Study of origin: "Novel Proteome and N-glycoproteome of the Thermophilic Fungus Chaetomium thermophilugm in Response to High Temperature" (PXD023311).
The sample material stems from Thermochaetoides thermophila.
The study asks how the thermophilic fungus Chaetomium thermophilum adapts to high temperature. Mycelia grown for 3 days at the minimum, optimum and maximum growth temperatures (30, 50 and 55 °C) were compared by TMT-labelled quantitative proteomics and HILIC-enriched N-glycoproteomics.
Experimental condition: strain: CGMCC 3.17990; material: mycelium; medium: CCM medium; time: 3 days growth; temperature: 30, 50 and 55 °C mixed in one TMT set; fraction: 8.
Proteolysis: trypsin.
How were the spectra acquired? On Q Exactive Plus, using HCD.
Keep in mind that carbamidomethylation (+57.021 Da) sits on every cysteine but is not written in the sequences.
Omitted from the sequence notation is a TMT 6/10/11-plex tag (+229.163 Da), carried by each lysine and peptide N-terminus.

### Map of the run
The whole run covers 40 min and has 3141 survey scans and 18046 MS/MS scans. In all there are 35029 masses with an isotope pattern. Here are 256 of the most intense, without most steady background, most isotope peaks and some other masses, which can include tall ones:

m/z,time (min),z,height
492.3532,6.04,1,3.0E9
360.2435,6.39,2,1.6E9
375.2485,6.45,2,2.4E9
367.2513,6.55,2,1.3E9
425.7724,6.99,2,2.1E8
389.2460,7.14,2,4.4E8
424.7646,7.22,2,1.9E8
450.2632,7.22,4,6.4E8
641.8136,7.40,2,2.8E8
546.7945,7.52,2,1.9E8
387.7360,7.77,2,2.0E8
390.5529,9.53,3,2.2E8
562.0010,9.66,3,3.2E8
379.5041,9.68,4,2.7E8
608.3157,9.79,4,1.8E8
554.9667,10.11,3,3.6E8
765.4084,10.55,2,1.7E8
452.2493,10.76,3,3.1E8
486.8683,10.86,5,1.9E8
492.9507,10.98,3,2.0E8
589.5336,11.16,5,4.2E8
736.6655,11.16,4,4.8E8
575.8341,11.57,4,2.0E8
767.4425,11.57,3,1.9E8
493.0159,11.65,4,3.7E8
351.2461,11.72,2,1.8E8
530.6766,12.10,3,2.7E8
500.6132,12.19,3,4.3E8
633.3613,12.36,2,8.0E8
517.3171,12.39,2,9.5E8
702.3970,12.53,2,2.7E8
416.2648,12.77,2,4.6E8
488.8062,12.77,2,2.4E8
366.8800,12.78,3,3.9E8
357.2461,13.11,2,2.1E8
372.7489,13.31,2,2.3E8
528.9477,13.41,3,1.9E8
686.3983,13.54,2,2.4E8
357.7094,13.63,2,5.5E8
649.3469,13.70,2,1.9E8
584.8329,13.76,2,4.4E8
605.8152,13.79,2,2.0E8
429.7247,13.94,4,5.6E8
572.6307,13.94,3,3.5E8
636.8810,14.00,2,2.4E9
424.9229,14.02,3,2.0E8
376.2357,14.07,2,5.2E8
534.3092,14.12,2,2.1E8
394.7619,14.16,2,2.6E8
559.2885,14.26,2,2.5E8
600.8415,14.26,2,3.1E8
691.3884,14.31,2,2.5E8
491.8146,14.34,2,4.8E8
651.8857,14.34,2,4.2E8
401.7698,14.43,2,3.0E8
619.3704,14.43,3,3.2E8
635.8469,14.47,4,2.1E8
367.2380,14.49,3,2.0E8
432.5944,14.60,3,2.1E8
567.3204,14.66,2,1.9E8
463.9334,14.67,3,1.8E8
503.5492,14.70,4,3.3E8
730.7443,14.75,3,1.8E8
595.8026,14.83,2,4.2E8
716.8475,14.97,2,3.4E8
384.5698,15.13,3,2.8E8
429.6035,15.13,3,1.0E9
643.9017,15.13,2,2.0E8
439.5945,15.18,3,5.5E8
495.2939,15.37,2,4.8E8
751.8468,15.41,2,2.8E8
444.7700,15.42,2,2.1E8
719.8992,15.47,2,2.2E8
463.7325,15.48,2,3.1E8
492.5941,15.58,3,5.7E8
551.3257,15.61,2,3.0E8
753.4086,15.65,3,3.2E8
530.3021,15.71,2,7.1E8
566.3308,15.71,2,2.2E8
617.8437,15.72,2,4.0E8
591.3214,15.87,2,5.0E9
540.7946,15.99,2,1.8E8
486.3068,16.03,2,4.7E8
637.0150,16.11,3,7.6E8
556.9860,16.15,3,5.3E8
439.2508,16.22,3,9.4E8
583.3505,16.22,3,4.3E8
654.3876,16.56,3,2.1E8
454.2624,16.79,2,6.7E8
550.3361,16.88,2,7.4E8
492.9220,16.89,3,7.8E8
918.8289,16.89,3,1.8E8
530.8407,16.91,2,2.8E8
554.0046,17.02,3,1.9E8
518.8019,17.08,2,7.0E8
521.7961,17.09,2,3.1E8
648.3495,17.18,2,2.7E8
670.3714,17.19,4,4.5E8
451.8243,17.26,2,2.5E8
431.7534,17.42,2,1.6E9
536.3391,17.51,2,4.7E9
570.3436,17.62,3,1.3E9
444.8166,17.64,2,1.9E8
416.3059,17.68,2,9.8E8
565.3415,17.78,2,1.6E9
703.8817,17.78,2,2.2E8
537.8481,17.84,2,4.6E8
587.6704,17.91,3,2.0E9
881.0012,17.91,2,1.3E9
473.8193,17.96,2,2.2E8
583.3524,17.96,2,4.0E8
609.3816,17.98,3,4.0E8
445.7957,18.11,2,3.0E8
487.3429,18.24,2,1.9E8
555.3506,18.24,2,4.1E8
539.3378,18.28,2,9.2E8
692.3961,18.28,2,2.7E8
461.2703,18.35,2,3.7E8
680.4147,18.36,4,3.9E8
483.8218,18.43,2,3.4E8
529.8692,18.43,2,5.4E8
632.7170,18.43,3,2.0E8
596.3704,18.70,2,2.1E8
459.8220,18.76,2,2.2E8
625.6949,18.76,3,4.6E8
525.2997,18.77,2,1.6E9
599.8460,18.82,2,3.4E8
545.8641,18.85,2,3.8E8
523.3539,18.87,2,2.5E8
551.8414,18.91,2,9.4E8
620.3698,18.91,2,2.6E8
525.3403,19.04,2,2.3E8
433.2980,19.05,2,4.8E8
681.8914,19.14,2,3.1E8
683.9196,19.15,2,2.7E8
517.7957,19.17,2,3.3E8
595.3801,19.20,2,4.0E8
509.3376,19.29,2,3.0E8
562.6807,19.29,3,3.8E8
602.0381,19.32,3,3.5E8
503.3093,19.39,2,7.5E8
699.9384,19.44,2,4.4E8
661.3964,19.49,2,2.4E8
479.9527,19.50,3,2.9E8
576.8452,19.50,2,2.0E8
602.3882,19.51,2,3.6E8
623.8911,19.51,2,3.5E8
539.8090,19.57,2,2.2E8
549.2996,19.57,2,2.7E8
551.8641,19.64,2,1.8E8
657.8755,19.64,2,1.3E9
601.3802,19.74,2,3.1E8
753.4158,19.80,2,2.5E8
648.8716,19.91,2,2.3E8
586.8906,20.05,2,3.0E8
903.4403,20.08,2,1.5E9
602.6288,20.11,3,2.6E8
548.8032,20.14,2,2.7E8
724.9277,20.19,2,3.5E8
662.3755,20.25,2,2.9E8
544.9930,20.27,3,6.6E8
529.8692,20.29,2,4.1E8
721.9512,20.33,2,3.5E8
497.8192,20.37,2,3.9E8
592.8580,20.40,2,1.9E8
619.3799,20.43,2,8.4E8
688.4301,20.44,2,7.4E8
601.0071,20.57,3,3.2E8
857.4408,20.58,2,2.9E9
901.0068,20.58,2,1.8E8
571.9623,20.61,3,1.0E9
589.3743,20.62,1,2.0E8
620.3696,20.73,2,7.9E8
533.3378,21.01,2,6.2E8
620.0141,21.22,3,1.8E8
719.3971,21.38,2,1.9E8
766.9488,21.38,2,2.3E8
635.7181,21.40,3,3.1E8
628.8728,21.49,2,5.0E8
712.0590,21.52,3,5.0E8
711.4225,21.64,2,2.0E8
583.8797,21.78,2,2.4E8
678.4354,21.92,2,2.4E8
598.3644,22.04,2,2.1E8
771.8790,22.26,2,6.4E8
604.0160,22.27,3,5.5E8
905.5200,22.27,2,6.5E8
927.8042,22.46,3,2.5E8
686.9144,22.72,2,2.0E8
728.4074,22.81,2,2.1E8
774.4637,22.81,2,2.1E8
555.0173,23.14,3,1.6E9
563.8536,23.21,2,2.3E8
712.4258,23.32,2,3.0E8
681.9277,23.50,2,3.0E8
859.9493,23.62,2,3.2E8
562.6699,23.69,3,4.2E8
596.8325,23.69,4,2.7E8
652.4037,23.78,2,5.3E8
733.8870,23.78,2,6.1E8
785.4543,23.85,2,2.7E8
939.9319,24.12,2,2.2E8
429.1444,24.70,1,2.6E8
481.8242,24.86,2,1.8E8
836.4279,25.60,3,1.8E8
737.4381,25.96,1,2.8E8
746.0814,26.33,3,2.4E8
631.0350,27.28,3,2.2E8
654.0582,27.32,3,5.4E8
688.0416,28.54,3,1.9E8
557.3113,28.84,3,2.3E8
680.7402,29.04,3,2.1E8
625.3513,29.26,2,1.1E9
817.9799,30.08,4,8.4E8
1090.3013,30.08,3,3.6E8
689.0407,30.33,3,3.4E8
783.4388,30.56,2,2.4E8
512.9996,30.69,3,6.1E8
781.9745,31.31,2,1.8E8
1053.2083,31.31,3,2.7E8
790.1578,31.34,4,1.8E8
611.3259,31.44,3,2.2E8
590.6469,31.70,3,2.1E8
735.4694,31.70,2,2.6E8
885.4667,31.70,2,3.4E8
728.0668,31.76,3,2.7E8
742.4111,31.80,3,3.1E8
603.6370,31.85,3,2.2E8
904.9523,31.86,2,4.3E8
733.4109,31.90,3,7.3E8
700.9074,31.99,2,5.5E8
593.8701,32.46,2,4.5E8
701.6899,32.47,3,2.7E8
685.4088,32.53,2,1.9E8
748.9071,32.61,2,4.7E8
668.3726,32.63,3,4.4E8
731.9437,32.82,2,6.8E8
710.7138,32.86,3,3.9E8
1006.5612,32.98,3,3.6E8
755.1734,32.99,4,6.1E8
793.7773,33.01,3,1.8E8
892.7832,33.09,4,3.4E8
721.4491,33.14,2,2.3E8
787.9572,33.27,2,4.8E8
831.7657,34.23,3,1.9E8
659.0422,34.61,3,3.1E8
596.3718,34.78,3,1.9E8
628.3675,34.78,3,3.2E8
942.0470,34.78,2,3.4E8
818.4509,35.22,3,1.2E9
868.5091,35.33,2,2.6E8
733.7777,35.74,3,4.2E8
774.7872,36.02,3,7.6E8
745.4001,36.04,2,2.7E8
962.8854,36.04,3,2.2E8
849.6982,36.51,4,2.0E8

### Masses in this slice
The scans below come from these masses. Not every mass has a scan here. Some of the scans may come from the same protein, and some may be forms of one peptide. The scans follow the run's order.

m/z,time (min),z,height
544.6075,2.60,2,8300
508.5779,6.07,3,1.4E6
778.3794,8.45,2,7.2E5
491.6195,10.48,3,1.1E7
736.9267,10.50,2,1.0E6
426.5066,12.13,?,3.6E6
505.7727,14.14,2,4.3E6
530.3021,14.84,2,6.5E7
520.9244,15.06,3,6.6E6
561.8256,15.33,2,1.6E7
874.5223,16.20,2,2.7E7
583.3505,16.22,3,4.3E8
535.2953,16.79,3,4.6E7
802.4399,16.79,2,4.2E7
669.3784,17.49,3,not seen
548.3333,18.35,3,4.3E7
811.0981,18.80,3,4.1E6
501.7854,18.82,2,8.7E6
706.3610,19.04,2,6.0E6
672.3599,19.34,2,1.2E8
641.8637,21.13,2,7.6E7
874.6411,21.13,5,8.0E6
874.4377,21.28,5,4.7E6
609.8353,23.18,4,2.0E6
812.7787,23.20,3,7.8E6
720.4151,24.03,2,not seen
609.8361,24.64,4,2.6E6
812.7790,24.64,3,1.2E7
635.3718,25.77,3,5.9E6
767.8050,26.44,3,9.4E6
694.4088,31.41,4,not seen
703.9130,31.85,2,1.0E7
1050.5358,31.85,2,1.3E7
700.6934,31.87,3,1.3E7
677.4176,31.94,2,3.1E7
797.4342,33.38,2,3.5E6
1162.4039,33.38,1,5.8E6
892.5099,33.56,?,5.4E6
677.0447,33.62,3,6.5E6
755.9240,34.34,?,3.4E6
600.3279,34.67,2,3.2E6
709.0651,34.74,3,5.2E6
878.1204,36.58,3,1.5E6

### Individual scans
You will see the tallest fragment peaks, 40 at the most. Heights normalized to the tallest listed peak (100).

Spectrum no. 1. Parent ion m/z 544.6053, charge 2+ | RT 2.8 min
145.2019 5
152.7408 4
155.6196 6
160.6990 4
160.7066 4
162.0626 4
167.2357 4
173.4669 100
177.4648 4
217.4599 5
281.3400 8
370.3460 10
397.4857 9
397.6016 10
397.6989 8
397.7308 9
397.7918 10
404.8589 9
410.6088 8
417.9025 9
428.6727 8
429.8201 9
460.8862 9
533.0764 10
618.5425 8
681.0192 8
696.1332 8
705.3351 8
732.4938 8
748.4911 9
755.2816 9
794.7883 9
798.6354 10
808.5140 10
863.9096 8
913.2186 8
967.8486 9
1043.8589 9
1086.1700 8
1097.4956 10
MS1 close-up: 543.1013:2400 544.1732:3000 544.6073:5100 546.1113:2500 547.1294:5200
Best match: no confident match

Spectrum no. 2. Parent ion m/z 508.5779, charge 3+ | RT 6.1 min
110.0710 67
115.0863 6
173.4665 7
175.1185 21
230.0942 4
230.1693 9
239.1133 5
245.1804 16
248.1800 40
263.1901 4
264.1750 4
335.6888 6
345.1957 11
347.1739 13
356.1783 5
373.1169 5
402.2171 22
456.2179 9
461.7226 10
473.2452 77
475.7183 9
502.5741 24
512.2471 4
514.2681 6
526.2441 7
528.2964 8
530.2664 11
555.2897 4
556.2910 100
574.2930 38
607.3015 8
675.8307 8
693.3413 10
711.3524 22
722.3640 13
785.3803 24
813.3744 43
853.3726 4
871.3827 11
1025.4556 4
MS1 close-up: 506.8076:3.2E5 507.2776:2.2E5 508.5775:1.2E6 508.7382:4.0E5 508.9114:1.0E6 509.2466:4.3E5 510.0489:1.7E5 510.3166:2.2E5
Best match: DGPGPCHTPSNR (confidence 99%)
Ion assignments:
110.0710 H immonium
175.1185 y1
230.1693 cleaved tag
239.1133 internal HT
345.1957 b1
347.1739 y6-H2O 2+
356.1783 y6 2+
402.2171 b2
456.2179 y4-NH3
473.2452 y4
475.7183 b7 2+
502.5741 p-H2O 3+
526.2441 b8 2+
528.2964 a4
556.2910 b4
574.2930 y5
693.3413 y6-H2O
711.3524 y6
785.3803 a6
813.3744 b6
853.3726 y7-H2O
871.3827 y7
1025.4556 y9

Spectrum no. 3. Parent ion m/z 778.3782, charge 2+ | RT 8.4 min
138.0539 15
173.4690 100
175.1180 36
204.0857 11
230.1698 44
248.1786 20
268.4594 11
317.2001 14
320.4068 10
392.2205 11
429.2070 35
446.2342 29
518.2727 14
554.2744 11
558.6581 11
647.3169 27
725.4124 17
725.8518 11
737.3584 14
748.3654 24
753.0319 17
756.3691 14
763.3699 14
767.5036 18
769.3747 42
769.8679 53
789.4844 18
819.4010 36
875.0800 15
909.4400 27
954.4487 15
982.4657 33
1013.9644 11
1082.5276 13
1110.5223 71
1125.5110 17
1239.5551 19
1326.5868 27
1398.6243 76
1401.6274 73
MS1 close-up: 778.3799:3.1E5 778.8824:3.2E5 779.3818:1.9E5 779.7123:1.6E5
Best match: SNSETAYQPSSR (confidence 99%)
Ion assignments:
175.1180 y1
230.1698 cleaved tag
317.2001 b1
429.2070 y4-NH3
446.2342 y4
518.2727 b3
647.3169 b4
737.3584 y6
748.3654 b5
769.3747 p-H2O 2+
769.8679 p-NH3 2+
819.4010 b6
909.4400 y8
982.4657 b7
1082.5276 a8
1110.5223 b8
1125.5110 y10
1239.5551 y11

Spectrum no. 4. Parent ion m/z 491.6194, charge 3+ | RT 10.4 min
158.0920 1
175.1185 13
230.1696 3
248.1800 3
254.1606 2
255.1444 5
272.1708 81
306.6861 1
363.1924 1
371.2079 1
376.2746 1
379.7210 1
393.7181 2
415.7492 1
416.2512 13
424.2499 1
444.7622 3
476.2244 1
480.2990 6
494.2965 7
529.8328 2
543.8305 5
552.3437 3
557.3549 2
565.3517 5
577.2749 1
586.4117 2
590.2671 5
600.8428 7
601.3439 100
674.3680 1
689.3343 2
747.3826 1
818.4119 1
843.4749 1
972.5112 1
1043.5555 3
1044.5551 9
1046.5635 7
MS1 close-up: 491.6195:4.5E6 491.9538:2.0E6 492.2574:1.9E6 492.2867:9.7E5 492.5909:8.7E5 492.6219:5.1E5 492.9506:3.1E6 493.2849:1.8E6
Best match: EKDGVVDPR (confidence 99%)
Ion assignments:
158.0920 y1-NH3
175.1185 y1
230.1696 cleaved tag
254.1606 y2-H2O
255.1444 y2-NH3
272.1708 y2
416.2512 b3 2+
444.7622 b4 2+
494.2965 b5 2+
543.8305 b6 2+
601.3439 b7 2+

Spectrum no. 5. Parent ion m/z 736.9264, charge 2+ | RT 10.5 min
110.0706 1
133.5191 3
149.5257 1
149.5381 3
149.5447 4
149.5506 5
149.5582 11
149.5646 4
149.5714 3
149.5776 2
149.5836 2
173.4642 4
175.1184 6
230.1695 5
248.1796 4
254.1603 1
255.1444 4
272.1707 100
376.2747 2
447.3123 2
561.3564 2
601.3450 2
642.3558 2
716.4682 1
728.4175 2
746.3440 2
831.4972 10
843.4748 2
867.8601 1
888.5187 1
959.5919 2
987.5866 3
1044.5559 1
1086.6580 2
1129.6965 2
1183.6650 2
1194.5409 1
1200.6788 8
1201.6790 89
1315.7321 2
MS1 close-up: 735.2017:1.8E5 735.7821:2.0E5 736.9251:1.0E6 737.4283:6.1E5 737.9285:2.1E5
Same neutral mass as scan 4, in a different charge state and at about the same time. The peaks in common include that scan's b7 2+, y1 and y2.
Best match: EKDGVVDPR (confidence 99%)
Ion assignments:
175.1184 y1
230.1695 cleaved tag
254.1603 y2-H2O
255.1444 y2-NH3
272.1707 y2
601.3450 b7 2+
642.3558 y6
716.4682 b2
728.4175 p-NH3 2+
831.4972 b3
888.5187 b4
959.5919 a5
987.5866 b5
1086.6580 b6
1183.6650 b7-H2O
1201.6790 b7

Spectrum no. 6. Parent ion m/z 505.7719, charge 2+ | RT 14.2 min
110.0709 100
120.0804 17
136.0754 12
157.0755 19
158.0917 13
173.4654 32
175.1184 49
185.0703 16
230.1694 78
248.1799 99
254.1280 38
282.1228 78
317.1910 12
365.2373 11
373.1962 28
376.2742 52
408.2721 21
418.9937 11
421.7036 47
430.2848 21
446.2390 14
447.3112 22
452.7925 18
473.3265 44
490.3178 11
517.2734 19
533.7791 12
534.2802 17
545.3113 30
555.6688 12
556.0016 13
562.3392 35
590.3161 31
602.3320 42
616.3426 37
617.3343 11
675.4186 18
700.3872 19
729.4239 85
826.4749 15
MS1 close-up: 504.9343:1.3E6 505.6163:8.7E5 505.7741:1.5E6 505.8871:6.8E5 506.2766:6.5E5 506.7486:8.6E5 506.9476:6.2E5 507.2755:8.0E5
Best match: not identified

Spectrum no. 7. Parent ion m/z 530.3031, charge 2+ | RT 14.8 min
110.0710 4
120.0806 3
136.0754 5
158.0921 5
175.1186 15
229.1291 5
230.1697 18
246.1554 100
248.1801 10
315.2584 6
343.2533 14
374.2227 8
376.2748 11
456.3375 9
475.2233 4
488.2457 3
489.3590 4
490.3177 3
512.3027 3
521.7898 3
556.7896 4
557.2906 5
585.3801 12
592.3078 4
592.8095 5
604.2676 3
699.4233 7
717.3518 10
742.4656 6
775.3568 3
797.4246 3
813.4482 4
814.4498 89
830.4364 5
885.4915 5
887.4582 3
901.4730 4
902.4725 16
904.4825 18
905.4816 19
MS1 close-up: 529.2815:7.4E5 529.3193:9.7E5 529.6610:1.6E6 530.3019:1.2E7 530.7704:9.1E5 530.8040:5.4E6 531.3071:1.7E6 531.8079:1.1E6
Best match: LLENDAR (confidence 99%)
Ion assignments:
158.0921 y1-NH3
175.1186 y1
229.1291 y2-NH3
230.1697 cleaved tag
246.1554 y2
315.2584 a1
343.2533 b1
456.3375 b2
475.2233 y4
521.7898 p-NH3 2+
585.3801 b3
604.2676 y5
699.4233 b4
717.3518 y6
797.4246 b5-NH3
814.4498 b5
885.4915 b6

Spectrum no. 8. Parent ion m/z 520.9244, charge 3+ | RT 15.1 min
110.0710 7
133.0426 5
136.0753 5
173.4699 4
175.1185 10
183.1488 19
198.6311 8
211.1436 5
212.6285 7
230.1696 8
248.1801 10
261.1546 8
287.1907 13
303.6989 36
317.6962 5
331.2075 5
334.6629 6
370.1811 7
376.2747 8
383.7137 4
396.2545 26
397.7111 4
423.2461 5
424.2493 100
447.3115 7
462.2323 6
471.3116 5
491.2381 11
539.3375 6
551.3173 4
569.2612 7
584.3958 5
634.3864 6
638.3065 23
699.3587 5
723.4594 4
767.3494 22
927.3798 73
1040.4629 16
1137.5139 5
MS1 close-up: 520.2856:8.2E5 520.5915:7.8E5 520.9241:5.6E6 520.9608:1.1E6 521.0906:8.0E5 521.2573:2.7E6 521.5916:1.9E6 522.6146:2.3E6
Best match: GHPLCEFCGVR (confidence 99%)
Ion assignments:
110.0710 H immonium
133.0426 C(cam) immonium
175.1185 y1
183.1488 internal PL-CO
211.1436 internal PL
212.6285 b2 2+
230.1696 cleaved tag
261.1546 b3 2+
287.1907 b1
317.6962 b4 2+
331.2075 y3
396.2545 a2
397.7111 b5 2+
424.2493 b2
462.2323 b6 2+
491.2381 y4
569.2612 y9 2+
634.3864 b4
638.3065 y5
767.3494 y6
927.3798 y7
1040.4629 y8
1137.5139 y9

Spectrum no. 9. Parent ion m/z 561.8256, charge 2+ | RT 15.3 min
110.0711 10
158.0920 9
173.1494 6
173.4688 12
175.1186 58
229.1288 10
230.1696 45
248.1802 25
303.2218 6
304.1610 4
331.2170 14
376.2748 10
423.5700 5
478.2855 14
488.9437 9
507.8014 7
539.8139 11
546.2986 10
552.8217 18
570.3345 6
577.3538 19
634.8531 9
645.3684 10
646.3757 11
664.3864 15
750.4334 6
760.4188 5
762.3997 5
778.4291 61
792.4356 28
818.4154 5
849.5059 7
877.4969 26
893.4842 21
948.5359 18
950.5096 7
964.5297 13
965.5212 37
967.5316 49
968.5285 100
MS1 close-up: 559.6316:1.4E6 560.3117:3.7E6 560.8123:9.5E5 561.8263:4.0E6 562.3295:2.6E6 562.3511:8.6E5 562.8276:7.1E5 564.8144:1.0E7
Best match: TFVSNVAR (confidence 99%)
Ion assignments:
158.0920 y1-NH3
175.1186 y1
229.1288 y2-NH3
230.1696 cleaved tag
303.2218 a1
331.2170 b1
478.2855 b2
546.2986 y5
552.8217 p-H2O 2+
577.3538 b3
645.3684 y6
646.3757 b4-H2O
664.3864 b4
750.4334 a5
760.4188 b5-H2O
778.4291 b5
792.4356 y7
849.5059 a6
877.4969 b6
948.5359 b7

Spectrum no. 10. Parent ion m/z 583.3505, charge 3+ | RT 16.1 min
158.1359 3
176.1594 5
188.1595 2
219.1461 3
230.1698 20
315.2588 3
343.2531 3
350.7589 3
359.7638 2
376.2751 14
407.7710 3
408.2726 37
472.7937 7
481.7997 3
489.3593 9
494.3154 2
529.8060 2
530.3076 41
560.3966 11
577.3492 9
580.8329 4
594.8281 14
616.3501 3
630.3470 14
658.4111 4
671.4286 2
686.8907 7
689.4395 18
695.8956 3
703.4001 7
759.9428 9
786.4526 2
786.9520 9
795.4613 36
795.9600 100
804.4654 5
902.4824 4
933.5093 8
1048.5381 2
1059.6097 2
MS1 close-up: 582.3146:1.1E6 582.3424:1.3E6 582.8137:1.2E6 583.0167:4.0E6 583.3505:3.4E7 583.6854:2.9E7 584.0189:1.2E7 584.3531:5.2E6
Best match: LKDEDEALK (confidence 99%)
Ion assignments:
230.1698 cleaved tag
315.2588 a1
343.2531 b1
350.7589 b2 2+
376.2751 y1
408.2726 b3 2+
472.7937 b4 2+
489.3593 y2
530.3076 b5 2+
560.3966 y3
577.3492 p-H2O 3+
594.8281 b6 2+
630.3470 b7 2+
671.4286 y4-H2O
686.8907 b8 2+
689.4395 y4
703.4001 y8 2+
786.4526 y5-H2O
804.4654 y5
933.5093 y6
1048.5381 y7
1059.6097 b5

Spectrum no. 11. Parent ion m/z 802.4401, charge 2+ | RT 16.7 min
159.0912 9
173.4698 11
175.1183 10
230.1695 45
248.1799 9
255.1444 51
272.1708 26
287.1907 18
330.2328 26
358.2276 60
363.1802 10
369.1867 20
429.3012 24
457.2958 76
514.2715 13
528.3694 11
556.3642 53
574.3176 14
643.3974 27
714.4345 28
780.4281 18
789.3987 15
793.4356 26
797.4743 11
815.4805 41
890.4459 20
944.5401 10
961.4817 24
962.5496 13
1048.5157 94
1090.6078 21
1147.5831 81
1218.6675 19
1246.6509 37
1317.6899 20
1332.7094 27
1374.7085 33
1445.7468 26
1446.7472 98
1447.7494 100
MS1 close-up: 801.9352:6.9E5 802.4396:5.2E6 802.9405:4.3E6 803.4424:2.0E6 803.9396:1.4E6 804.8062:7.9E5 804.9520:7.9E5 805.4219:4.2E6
Best match: GAVVSATFQGANPR (confidence 99%)
Ion assignments:
175.1183 y1
230.1695 cleaved tag
255.1444 y2-NH3
272.1708 y2
287.1907 b1
330.2328 a2
358.2276 b2
369.1867 y3-NH3
429.3012 a3
457.2958 b3
514.2715 y5
528.3694 a4
556.3642 b4
643.3974 b5
714.4345 b6
789.3987 y7
793.4356 p-H2O 2+
797.4743 b7-H2O
815.4805 b7
890.4459 y8
944.5401 b8-H2O
961.4817 y9
962.5496 b8
1048.5157 y10
1090.6078 b9
1147.5831 y11
1218.6675 b11
1246.6509 y12
1317.6899 y13
1332.7094 b12

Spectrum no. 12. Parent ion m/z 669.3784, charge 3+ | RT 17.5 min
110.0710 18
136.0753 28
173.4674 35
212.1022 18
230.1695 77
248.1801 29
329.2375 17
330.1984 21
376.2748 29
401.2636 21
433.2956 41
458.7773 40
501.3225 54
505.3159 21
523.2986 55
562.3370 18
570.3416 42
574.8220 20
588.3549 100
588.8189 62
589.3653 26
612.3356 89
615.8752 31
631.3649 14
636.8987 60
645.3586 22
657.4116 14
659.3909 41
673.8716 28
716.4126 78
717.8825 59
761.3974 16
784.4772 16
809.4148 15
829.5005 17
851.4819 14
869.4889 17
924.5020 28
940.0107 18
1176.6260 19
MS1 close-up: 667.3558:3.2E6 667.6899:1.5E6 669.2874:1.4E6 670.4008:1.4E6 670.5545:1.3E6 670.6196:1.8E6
Best match: KVDDEMLGPEGK as its M+1 isotope (confidence 99%)
Ion assignments:
230.1695 cleaved tag
330.1984 y4 2+
376.2748 y1
401.2636 b3 2+
433.2956 y2
458.7773 b4 2+
523.2986 b5 2+
562.3370 y3
588.8189 b6 2+
645.3586 b7 2+
659.3909 y4
673.8716 b8 2+
716.4126 y5
829.5005 y6
1176.6260 b6

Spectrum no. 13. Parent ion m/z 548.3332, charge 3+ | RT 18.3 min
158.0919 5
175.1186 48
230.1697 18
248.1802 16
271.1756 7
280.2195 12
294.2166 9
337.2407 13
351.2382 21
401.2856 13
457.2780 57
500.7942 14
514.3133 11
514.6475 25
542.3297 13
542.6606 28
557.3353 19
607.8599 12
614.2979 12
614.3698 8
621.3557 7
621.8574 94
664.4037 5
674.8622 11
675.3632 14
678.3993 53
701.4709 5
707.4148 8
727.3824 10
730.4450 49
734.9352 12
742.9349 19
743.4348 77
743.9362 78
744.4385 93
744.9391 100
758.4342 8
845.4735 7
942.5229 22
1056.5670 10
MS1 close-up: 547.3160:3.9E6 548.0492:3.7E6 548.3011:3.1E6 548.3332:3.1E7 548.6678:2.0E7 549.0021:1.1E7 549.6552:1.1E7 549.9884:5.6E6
Best match: KNPDSLELIR (confidence 99%)
Ion assignments:
158.0919 y1-NH3
175.1186 y1
230.1697 cleaved tag
271.1756 y2-NH3
294.2166 b1 2+
351.2382 b2 2+
401.2856 y3
457.2780 b4 2+
500.7942 b5 2+
542.3297 p-H2O 3+
542.6606 p-NH3 3+
557.3353 b6 2+
621.8574 b7 2+
678.3993 b8 2+
701.4709 b2
730.4450 y6
734.9352 b9 2+
845.4735 y7
942.5229 y8
1056.5670 y9

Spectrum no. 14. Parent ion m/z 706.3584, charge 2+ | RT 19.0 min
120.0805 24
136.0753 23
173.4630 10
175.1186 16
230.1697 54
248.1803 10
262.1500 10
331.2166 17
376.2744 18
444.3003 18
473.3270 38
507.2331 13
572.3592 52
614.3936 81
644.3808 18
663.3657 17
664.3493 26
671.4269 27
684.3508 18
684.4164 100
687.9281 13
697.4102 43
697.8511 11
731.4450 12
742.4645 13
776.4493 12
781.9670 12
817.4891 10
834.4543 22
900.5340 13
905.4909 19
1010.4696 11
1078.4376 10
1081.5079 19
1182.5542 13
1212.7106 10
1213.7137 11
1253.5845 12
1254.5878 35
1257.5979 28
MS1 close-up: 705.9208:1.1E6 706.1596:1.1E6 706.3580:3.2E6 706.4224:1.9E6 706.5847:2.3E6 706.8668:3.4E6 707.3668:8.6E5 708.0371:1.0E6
Best match: TAFNLETCAR (confidence 99%)
Ion assignments:
120.0805 F immonium
175.1186 y1
230.1697 cleaved tag
331.2166 b1
507.2331 y4
663.3657 b4
697.8511 p-NH3 2+
776.4493 b5
905.4909 b6
1010.4696 y8
1081.5079 y9

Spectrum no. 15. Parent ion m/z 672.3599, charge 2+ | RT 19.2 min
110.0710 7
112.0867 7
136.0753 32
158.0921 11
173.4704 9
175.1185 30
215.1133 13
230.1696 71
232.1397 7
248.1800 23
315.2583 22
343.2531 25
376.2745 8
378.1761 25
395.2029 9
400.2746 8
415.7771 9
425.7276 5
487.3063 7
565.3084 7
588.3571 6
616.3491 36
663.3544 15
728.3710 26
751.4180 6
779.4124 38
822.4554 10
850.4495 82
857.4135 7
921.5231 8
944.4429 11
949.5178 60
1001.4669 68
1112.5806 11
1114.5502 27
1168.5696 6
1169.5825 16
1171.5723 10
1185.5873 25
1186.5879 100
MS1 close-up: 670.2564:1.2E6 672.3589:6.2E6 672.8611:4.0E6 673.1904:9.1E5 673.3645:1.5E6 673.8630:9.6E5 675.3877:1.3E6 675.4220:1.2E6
Best match: LGSEYAVYGR (confidence 99%)
Ion assignments:
112.0867 R-NH3 immonium
136.0753 Y immonium
158.0921 y1-NH3
175.1185 y1
215.1133 y2-NH3
230.1696 cleaved tag
232.1397 y2
315.2583 a1
343.2531 b1
378.1761 y3-NH3
395.2029 y3
400.2746 b2
487.3063 b3
565.3084 y5
588.3571 a4
616.3491 b4
663.3544 p-H2O 2+
728.3710 y6
751.4180 a5
779.4124 b5
822.4554 a6
850.4495 b6
857.4135 y7
921.5231 a7
944.4429 y8
949.5178 b7
1001.4669 y9
1112.5806 b8

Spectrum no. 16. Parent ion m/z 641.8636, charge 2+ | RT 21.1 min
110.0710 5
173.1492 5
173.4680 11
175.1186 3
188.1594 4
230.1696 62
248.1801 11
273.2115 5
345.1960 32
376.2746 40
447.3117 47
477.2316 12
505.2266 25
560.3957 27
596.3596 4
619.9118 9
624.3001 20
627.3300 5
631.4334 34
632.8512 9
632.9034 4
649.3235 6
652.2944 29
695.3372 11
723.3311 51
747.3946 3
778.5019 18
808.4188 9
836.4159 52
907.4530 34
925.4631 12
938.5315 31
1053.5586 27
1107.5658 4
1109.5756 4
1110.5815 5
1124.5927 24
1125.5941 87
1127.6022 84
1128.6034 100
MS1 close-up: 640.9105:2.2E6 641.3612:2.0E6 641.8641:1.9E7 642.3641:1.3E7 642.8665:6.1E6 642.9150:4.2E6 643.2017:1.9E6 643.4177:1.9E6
Best match: DCFALAK (confidence 99%)
Ion assignments:
230.1696 cleaved tag
345.1960 b1
376.2746 y1
447.3117 y2
477.2316 a2
505.2266 b2
560.3957 y3
624.3001 a3
631.4334 y4
652.2944 b3
695.3372 a4
723.3311 b4
778.5019 y5
808.4188 a5
836.4159 b5
907.4530 b6
938.5315 y6

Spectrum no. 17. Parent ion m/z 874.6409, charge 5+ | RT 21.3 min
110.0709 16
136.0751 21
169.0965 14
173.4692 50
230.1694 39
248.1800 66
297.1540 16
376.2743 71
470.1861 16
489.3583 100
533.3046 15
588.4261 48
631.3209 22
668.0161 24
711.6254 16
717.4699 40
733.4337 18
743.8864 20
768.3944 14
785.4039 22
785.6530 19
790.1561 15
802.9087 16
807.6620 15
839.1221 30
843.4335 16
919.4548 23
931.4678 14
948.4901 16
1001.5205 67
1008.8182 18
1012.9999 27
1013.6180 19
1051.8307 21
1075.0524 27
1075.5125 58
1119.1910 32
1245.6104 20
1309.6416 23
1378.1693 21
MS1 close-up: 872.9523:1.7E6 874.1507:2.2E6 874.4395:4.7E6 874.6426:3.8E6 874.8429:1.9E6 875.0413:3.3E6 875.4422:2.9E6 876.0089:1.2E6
Best match: KADKYGDEYEDFPEDQHPGDEAMPAQEVLK as its M+1 isotope (confidence 90%)
Ion assignments:
110.0709 H immonium
136.0751 Y immonium
169.0965 internal PA
230.1694 cleaved tag
297.1540 internal PAQ
376.2743 y1
470.1861 internal PEDQ
489.3583 y2
588.4261 y3
668.0161 b11 3+
717.4699 y4
733.4337 b7 2+
931.4678 y15-NH3 2+
1001.5205 b11 2+
1008.8182 b20 3+
1013.6180 y7
1051.8307 b21 3+
1075.0524 b12 2+
1075.5125 b22 3+
1119.1910 b23 3+
1245.6104 b15 2+
1309.6416 b16 2+
1378.1693 b17 2+

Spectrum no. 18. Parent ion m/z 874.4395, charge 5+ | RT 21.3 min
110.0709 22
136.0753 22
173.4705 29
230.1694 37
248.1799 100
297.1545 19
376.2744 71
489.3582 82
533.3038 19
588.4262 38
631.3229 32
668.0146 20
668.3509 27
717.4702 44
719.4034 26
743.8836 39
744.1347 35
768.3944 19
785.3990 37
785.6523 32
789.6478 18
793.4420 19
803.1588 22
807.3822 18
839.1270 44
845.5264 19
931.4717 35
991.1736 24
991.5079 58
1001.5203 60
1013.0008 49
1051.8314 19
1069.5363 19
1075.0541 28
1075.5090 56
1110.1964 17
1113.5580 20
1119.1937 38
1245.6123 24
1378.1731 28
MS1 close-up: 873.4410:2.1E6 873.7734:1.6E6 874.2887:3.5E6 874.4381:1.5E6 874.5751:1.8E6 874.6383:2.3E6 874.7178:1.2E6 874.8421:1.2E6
Best match: KADKYGDEYEDFPEDQHPGDEAMPAQEVLK (confidence 90%)
Ion assignments:
110.0709 H immonium
136.0753 Y immonium
230.1694 cleaved tag
297.1545 internal PAQ
376.2744 y1
489.3582 y2
588.4262 y3
668.0146 b11 3+
668.3509 b11 3+ 13C
717.4702 y4
845.5264 y5
931.4717 y15-NH3 2+
1001.5203 b11 2+
1051.8314 b21 3+
1075.0541 b12 2+
1075.5090 b22 3+
1119.1937 b23 3+
1245.6123 b15 2+
1378.1731 b17 2+

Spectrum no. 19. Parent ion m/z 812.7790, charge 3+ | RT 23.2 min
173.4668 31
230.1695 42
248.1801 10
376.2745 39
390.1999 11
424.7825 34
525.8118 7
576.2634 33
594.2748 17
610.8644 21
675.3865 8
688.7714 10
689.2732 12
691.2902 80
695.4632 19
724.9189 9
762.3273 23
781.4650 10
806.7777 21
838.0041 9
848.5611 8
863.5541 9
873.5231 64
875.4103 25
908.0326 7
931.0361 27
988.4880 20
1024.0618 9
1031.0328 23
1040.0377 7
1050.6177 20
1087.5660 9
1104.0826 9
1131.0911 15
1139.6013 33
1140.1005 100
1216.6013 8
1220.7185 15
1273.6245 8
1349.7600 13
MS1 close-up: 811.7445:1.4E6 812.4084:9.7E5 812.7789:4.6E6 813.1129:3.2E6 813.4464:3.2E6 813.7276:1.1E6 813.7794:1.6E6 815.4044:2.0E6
Best match: CADN(deam)ALLVEGISDKDK (confidence 99%)
Ion assignments:
230.1695 cleaved tag
376.2745 y1
390.1999 b1
424.7825 y3 2+
525.8118 y5 2+
576.2634 b3
610.8644 y7 2+
675.3865 y8 2+
691.2902 b4
724.9189 y9 2+
762.3273 b5
781.4650 y10 2+
806.7777 p-H2O 3+
838.0041 y11 2+
848.5611 y3
873.5231 y12 2+
875.4103 b6
931.0361 y13 2+
988.4880 b7
1024.0618 y15 2+
1031.0328 b15 2+
1050.6177 y5
1087.5660 b8
1216.6013 b9
1220.7185 y7
1273.6245 b10
1349.7600 y8

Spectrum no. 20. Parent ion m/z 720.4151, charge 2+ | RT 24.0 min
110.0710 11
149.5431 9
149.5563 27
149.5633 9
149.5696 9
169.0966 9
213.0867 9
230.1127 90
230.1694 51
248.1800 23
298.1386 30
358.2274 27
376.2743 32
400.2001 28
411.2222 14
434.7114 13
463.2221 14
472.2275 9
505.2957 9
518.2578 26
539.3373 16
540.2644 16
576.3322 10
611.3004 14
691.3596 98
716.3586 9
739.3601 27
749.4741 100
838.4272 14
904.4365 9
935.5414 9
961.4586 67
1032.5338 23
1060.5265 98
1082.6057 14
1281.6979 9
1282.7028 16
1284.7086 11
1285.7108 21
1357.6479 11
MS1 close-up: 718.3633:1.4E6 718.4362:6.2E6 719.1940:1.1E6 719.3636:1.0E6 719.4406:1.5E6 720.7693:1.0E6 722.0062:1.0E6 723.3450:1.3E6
Best match: QFADPLYK (confidence 99%)
Ion assignments:
230.1694 cleaved tag
358.2274 b1
376.2743 y1
505.2957 b2
539.3373 y2
576.3322 b3
691.3596 b4
749.4741 y4
935.5414 y6
1082.6057 y7

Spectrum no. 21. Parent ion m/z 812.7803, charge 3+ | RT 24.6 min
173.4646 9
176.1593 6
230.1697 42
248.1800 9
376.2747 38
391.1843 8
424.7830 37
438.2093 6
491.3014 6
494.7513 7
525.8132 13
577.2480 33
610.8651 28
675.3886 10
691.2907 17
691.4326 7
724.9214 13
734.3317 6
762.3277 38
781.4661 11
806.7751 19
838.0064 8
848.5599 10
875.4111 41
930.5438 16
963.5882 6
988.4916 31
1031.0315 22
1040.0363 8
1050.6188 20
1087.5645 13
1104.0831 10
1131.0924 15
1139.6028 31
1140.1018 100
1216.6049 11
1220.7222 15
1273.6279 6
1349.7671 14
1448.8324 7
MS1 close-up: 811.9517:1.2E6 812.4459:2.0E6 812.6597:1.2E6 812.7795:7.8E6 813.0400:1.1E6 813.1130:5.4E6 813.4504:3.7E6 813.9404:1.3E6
Best match: none found

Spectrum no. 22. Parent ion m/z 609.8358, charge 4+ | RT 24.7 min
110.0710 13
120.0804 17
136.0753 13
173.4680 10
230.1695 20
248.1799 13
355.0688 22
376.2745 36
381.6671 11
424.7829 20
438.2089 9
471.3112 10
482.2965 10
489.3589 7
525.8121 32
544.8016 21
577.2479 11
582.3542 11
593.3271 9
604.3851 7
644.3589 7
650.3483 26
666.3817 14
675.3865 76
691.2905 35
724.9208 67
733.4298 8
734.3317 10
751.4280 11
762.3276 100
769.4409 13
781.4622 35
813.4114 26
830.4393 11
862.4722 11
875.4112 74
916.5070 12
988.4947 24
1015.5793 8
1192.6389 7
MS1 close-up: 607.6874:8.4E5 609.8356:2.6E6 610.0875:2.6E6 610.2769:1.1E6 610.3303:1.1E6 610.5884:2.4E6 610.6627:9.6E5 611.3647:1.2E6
Best match: CADN(deam)ALLVEGISDKDK (confidence 45%); else something unlisted (confidence 55%)
Ion assignments:
230.1695 cleaved tag
376.2745 y1
424.7829 y3 2+
482.2965 y4 2+
525.8121 y5 2+
582.3542 y6 2+
666.3817 y8-H2O 2+
675.3865 y8 2+
691.2905 b4
724.9208 y9 2+
734.3317 a5
762.3276 b5
781.4622 y10 2+
875.4112 b6
988.4947 b7

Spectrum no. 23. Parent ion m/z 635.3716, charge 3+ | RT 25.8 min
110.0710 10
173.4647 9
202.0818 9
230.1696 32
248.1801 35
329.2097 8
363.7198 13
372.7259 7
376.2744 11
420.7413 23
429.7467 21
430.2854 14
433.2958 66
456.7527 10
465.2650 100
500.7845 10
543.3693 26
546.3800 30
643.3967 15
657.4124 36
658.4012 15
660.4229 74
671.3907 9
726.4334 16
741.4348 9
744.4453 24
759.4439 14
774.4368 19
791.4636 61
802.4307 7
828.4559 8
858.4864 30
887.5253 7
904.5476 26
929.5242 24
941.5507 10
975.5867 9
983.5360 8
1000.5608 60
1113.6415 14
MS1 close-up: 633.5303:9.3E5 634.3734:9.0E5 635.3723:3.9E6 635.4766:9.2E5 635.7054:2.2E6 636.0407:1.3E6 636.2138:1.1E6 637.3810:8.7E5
Best match: no peptide assigned

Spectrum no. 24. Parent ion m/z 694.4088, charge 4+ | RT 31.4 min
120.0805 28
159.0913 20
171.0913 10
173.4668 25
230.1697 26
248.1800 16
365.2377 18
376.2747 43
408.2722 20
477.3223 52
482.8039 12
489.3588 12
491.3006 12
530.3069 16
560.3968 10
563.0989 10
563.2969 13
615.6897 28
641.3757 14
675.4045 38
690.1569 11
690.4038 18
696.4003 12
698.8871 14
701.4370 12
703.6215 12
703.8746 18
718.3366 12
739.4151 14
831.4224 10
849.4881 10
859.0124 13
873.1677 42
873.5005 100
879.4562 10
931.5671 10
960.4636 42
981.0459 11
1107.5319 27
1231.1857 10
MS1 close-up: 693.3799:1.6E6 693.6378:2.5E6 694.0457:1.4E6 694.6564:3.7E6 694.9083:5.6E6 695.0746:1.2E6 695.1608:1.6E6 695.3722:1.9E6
Against scan 10, the neutral mass is about 1026.58 Da heavier. The peaks in common include that scan's b3 2+, b5 2+, y1, y2 and y3.
Best match: LKDEDEALKNLEEAIK (confidence 90%)
Ion assignments:
230.1697 cleaved tag
376.2747 y1
408.2722 b3 2+
489.3588 y2
530.3069 b5 2+
560.3968 y3
690.1569 p-NH3 4+
690.4038 p-NH3 4+ 13C
931.5671 y6

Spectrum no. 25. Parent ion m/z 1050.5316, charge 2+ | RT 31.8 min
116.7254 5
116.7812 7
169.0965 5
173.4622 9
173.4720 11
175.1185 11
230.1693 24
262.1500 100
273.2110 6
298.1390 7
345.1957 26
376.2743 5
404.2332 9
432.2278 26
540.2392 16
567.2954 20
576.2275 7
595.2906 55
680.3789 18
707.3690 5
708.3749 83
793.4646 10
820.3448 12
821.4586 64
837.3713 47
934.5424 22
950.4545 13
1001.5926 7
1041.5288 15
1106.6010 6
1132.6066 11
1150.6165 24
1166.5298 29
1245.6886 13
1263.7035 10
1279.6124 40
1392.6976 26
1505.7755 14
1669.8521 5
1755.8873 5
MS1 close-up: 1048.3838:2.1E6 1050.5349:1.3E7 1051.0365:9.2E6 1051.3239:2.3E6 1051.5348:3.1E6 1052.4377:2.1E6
Best match: DSYLILDTLPAEYDSR (confidence 99%)
Ion assignments:
169.0965 internal PA
175.1185 y1
230.1693 cleaved tag
262.1500 y2
298.1390 internal PAE
345.1957 b1
404.2332 a2
432.2278 b2
540.2392 y4
567.2954 a3
576.2275 internal PAEYD
595.2906 b3
680.3789 a4
708.3749 b4
793.4646 a5
820.3448 y7-NH3
821.4586 b5
837.3713 y7
934.5424 b6
950.4545 y8
1041.5288 p-H2O 2+
1132.6066 b8-H2O
1150.6165 b8
1166.5298 y10
1245.6886 b9-H2O
1263.7035 b9
1279.6124 y11
1392.6976 y12
1505.7755 y13
1755.8873 y15

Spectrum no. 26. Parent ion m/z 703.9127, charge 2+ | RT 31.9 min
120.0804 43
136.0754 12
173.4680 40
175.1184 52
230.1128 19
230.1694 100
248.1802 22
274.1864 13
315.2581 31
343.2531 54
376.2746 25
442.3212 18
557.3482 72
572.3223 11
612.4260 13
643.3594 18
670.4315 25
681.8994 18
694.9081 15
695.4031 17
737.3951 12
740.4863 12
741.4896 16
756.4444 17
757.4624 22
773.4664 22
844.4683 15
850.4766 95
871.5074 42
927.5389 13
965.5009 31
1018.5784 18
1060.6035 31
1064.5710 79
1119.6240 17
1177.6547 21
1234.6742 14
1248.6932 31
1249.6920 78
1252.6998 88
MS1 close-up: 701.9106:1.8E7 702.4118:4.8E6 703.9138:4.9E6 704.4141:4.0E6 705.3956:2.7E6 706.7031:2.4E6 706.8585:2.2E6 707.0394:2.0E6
Best match: IVDLSNFTLR (confidence 99%)
Ion assignments:
120.0804 F immonium
175.1184 y1
230.1694 cleaved tag
315.2581 a1
343.2531 b1
442.3212 b2
557.3482 b3
670.4315 b4
694.9081 p-H2O 2+
695.4031 p-NH3 2+
737.3951 y6
757.4624 b5
850.4766 y7
871.5074 b6
965.5009 y8
1018.5784 b7
1064.5710 y9
1119.6240 b8

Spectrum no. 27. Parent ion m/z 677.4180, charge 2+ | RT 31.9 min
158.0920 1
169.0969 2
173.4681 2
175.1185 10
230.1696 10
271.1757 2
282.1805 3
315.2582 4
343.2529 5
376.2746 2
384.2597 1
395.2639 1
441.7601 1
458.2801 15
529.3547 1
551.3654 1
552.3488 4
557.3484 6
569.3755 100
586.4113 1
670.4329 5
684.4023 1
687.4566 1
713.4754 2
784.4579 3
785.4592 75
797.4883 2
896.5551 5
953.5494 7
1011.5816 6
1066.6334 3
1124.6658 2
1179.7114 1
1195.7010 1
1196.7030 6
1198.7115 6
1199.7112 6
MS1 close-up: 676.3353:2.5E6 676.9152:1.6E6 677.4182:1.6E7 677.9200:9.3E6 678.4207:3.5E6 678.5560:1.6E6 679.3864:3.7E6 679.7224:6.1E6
Best match: IDVLDPALLR (confidence 99%)
Ion assignments:
158.0920 y1-NH3
169.0969 internal PA
175.1185 y1
230.1696 cleaved tag
271.1757 y2-NH3
282.1805 internal PAL
315.2582 a1
343.2529 b1
384.2597 y3-NH3
395.2639 internal PALL
458.2801 b2
529.3547 a3
552.3488 y5-NH3
557.3484 b3
569.3755 y5
670.4329 b4
684.4023 y6
785.4592 b5
797.4883 y7
896.5551 y8
953.5494 b7
1011.5816 y9
1066.6334 b8
1179.7114 b9

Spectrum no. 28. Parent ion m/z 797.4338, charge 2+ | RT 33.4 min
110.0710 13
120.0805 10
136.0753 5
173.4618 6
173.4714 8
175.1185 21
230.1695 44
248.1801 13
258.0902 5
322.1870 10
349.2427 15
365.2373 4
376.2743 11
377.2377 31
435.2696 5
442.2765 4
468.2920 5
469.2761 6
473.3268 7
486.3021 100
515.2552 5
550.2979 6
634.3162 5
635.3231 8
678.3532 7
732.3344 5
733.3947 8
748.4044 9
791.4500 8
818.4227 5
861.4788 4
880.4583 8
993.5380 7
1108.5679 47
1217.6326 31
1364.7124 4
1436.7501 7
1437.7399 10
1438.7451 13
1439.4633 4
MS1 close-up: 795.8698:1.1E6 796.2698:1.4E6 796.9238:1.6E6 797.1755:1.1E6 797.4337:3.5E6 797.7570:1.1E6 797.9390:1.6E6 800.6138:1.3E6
Best match: FPCVFLDPTLR (confidence 99%)
Ion assignments:
120.0805 F immonium
175.1185 y1
230.1695 cleaved tag
258.0902 internal PC
349.2427 a1
377.2377 b1
468.2920 y4-H2O
469.2761 y4-NH3
486.3021 y4
634.3162 b3
732.3344 internal PCVFLD
733.3947 b4
861.4788 y7
880.4583 b5
993.5380 b6
1108.5679 b7
1217.6326 y10

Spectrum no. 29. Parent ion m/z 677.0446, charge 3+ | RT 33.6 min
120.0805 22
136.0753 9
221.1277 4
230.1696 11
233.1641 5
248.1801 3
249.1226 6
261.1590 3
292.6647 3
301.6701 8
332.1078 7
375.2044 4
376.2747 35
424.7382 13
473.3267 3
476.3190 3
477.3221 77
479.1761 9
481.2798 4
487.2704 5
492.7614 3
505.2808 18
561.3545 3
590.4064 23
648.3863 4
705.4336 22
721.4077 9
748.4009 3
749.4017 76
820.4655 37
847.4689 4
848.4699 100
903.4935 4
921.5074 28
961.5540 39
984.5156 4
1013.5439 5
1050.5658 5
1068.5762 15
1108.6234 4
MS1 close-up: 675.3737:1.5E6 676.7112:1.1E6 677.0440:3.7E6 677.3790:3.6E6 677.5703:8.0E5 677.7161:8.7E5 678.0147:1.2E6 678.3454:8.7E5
Best match: TSSPFVIFTDDITK (confidence 99%)
Ion assignments:
120.0805 F immonium
221.1277 internal FT-CO
230.1696 cleaved tag
233.1641 internal IF-CO
249.1226 internal FT
261.1590 internal IF
332.1078 internal TDD
376.2747 y1
477.3221 y2
479.1761 internal FTDD
487.2704 b3-H2O
505.2808 b3
590.4064 y3
705.4336 y4
721.4077 a5
749.4017 b5
820.4655 y5
848.4699 b6
903.4935 y6-H2O
921.5074 y6
961.5540 b7
1050.5658 y7-H2O
1068.5762 y7
1108.6234 b8

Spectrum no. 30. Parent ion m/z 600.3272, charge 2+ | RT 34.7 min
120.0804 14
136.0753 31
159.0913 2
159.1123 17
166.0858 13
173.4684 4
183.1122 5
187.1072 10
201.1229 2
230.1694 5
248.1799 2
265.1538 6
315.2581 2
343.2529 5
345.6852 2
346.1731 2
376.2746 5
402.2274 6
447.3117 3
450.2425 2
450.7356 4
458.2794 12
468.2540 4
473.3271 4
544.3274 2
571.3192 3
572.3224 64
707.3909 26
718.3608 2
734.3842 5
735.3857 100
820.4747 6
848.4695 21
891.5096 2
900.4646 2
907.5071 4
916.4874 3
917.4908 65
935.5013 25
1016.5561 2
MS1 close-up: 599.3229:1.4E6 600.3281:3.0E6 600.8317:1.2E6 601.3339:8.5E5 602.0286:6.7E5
Best match: IN(deam)NYISVF (confidence 98%)
Ion assignments:
120.0804 F immonium
136.0753 Y immonium
159.1123 internal SV-CO
166.0858 y1
183.1122 internal IS-H2O
187.1072 internal SV
201.1229 internal IS
230.1694 cleaved tag
265.1538 y2
315.2581 a1
343.2529 b1
458.2794 b2
544.3274 a3
572.3224 b3
707.3909 a4
718.3608 b4-NH3
735.3857 b4
820.4747 a5
848.4695 b5
907.5071 a6
917.4908 b6-H2O
935.5013 b6
1016.5561 b7-H2O

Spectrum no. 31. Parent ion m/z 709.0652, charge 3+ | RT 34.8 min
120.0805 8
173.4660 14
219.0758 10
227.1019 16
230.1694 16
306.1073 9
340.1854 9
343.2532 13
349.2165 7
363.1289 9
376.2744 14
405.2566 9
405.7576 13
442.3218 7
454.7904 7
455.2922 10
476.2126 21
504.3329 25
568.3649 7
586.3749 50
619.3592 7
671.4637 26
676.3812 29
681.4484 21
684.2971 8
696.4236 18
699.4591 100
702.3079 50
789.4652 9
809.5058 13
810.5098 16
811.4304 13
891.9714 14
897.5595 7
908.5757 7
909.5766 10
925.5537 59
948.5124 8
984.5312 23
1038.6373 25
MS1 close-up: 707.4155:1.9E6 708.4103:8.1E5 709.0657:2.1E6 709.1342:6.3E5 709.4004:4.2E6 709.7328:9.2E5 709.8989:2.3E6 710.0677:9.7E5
Best match: no peptide assigned

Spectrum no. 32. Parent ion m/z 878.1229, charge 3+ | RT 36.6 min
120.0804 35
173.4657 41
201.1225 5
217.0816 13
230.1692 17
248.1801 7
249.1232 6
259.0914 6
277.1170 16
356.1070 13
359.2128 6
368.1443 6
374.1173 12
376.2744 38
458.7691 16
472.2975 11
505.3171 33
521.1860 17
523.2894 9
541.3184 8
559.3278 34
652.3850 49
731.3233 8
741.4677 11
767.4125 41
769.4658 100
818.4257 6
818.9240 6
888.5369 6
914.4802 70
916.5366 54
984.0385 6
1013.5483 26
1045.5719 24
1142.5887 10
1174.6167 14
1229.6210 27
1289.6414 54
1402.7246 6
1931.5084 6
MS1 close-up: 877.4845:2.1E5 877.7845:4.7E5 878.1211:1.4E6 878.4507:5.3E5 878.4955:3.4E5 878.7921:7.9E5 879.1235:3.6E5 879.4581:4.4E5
Best match: EISPLFEEDISEVFDFEK as its M+1 isotope (confidence 99%)
Ion assignments:
120.0804 F immonium
201.1225 internal IS
217.0816 internal SE
230.1692 cleaved tag
249.1232 internal FE-CO
259.0914 internal EE
277.1170 internal FE
356.1070 internal EED-H2O
359.2128 b1
374.1173 internal EED
376.2744 y1
472.2975 b2
505.3171 y2
521.1860 internal FEED
541.3184 b3-H2O
559.3278 b3
652.3850 y3
731.3233 internal PLFEED
741.4677 a5
767.4125 y4
769.4658 b5
888.5369 a6
914.4802 y5
916.5366 b6
1013.5483 y6
1045.5719 b7
1142.5887 y7
1174.6167 b8
1229.6210 y8
1289.6414 b9
1402.7246 b10

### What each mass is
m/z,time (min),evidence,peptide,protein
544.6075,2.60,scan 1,not assigned,-
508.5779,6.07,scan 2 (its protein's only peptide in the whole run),DGPGPCHTPSNR,laccase (G0S3A5) (rests on one peptide)
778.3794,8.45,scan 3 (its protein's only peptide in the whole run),SNSETAYQPSSR,Uncharacterized protein (G0RZ67) (rests on one peptide)
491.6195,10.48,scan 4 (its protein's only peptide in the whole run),EKDGVVDPR,Long-chain-alcohol oxidase (G0S2U9) (rests on one peptide)
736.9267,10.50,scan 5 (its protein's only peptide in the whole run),EKDGVVDPR,Long-chain-alcohol oxidase (G0S2U9) (rests on one peptide)
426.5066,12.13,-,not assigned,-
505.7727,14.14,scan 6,not assigned,-
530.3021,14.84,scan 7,LLENDAR,26S proteasome regulatory subunit 6A (G0S6F9)
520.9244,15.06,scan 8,GHPLCEFCGVR,RING-type E3 ubiquitin transferase (G0RXT5)
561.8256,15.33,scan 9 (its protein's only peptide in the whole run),TFVSNVAR,Oxidoreductase-like protein (G0S4Y2) (rests on one peptide)
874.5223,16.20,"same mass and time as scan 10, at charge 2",LKDEDEALK,peptidylprolyl isomerase (G0S9J9)
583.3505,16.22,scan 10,LKDEDEALK,peptidylprolyl isomerase (G0S9J9)
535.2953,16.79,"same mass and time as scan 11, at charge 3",GAVVSATFQGANPR,Neutral ceramidase (G0SA72)
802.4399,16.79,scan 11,GAVVSATFQGANPR,Neutral ceramidase (G0SA72)
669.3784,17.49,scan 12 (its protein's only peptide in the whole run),KVDDEMLGPEGK as its M+1 isotope,RING-type E3 ubiquitin transferase (G0S8I3) (rests on one peptide)
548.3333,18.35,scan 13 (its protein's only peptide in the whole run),KNPDSLELIR,argininosuccinate lyase (G0S9W9) (rests on one peptide)
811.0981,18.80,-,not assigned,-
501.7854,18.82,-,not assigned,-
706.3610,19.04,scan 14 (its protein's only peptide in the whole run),TAFNLETCAR,histidinol-phosphate transaminase (G0S8M0) (rests on one peptide)
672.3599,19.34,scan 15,LGSEYAVYGR,Neutral ceramidase (G0SA72)
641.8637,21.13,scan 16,DCFALAK,26S proteasome regulatory subunit 6A (G0S6F9)
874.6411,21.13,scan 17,KADKYGDEYEDFPEDQHPGDEAMPAQEVLK as its M+1 isotope,peptidylprolyl isomerase (G0S9J9)
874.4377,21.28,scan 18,KADKYGDEYEDFPEDQHPGDEAMPAQEVLK,peptidylprolyl isomerase (G0S9J9)
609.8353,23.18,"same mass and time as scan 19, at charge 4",CADN(deam)ALLVEGISDKDK,peptidylprolyl isomerase (G0S9J9)
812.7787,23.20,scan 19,CADN(deam)ALLVEGISDKDK,peptidylprolyl isomerase (G0S9J9)
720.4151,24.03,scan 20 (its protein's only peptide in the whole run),QFADPLYK,DNA primase large subunit (G0SH20) (rests on one peptide)
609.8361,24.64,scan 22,CADN(deam)ALLVEGISDKDK (only a guess),"peptidylprolyl isomerase (G0S9J9), if the peptide is right"
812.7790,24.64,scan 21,not assigned,-
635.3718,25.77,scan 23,not assigned,-
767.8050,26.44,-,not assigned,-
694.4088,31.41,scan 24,LKDEDEALKNLEEAIK,peptidylprolyl isomerase (G0S9J9)
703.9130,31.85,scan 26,IVDLSNFTLR,RING-type E3 ubiquitin transferase (G0RXT5)
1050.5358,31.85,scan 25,DSYLILDTLPAEYDSR,26S proteasome regulatory subunit 6A (G0S6F9)
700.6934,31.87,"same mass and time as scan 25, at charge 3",DSYLILDTLPAEYDSR,26S proteasome regulatory subunit 6A (G0S6F9)
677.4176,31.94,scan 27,IDVLDPALLR,26S proteasome regulatory subunit 6A (G0S6F9)
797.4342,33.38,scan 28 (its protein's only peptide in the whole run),FPCVFLDPTLR,RING-type domain-containing protein (G0SEM3) (rests on one peptide)
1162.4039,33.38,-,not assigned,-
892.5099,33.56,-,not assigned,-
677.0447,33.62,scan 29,TSSPFVIFTDDITK,RING-type E3 ubiquitin transferase (G0RXT5)
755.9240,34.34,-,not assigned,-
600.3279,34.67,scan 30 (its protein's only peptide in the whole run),IN(deam)NYISVF,V-type proton ATPase subunit (G0RYF7) (rests on one peptide)
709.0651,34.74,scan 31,not assigned,-
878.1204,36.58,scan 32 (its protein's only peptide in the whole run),EISPLFEEDISEVFDFEK as its M+1 isotope,argininosuccinate lyase (G0S9W9) (rests on one peptide)

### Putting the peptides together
- Scans 7, 16, 25 and 27: 4 peptides of 26S proteasome regulatory subunit 6A (CTHT_0034780, G0S6F9, Chaetomium thermophilum). These scans cover residues 63-69, 173-188, 287-293 and 352-361 of its 456 residues.
- Scans 8, 26 and 29: 3 peptides of RING-type E3 ubiquitin transferase (CTHT_0000320, G0RXT5, Chaetomium thermophilum). These scans cover residues 134-147, 256-266 and 353-362 of its 758 residues.
- Scans 10, 17, 18, 19 and 24: 4 peptides of peptidylprolyl isomerase (CTHT_0046150, G0S9J9, Chaetomium thermophilum). These scans cover residues 197-226, 302-317 and 331-346 of its 382 residues. Scan 22 may belong here too.
- Scans 11 and 15: 2 peptides of Neutral ceramidase (CTHT_0041230, G0SA72, Chaetomium thermophilum). These scans cover residues 138-147 and 645-658 of its 751 residues.
- Scans 13 and 32: 2 peptides of argininosuccinate lyase (CTHT_0047460, G0S9W9, Chaetomium thermophilum). These scans cover residues 295-304 and 422-439 of its 471 residues.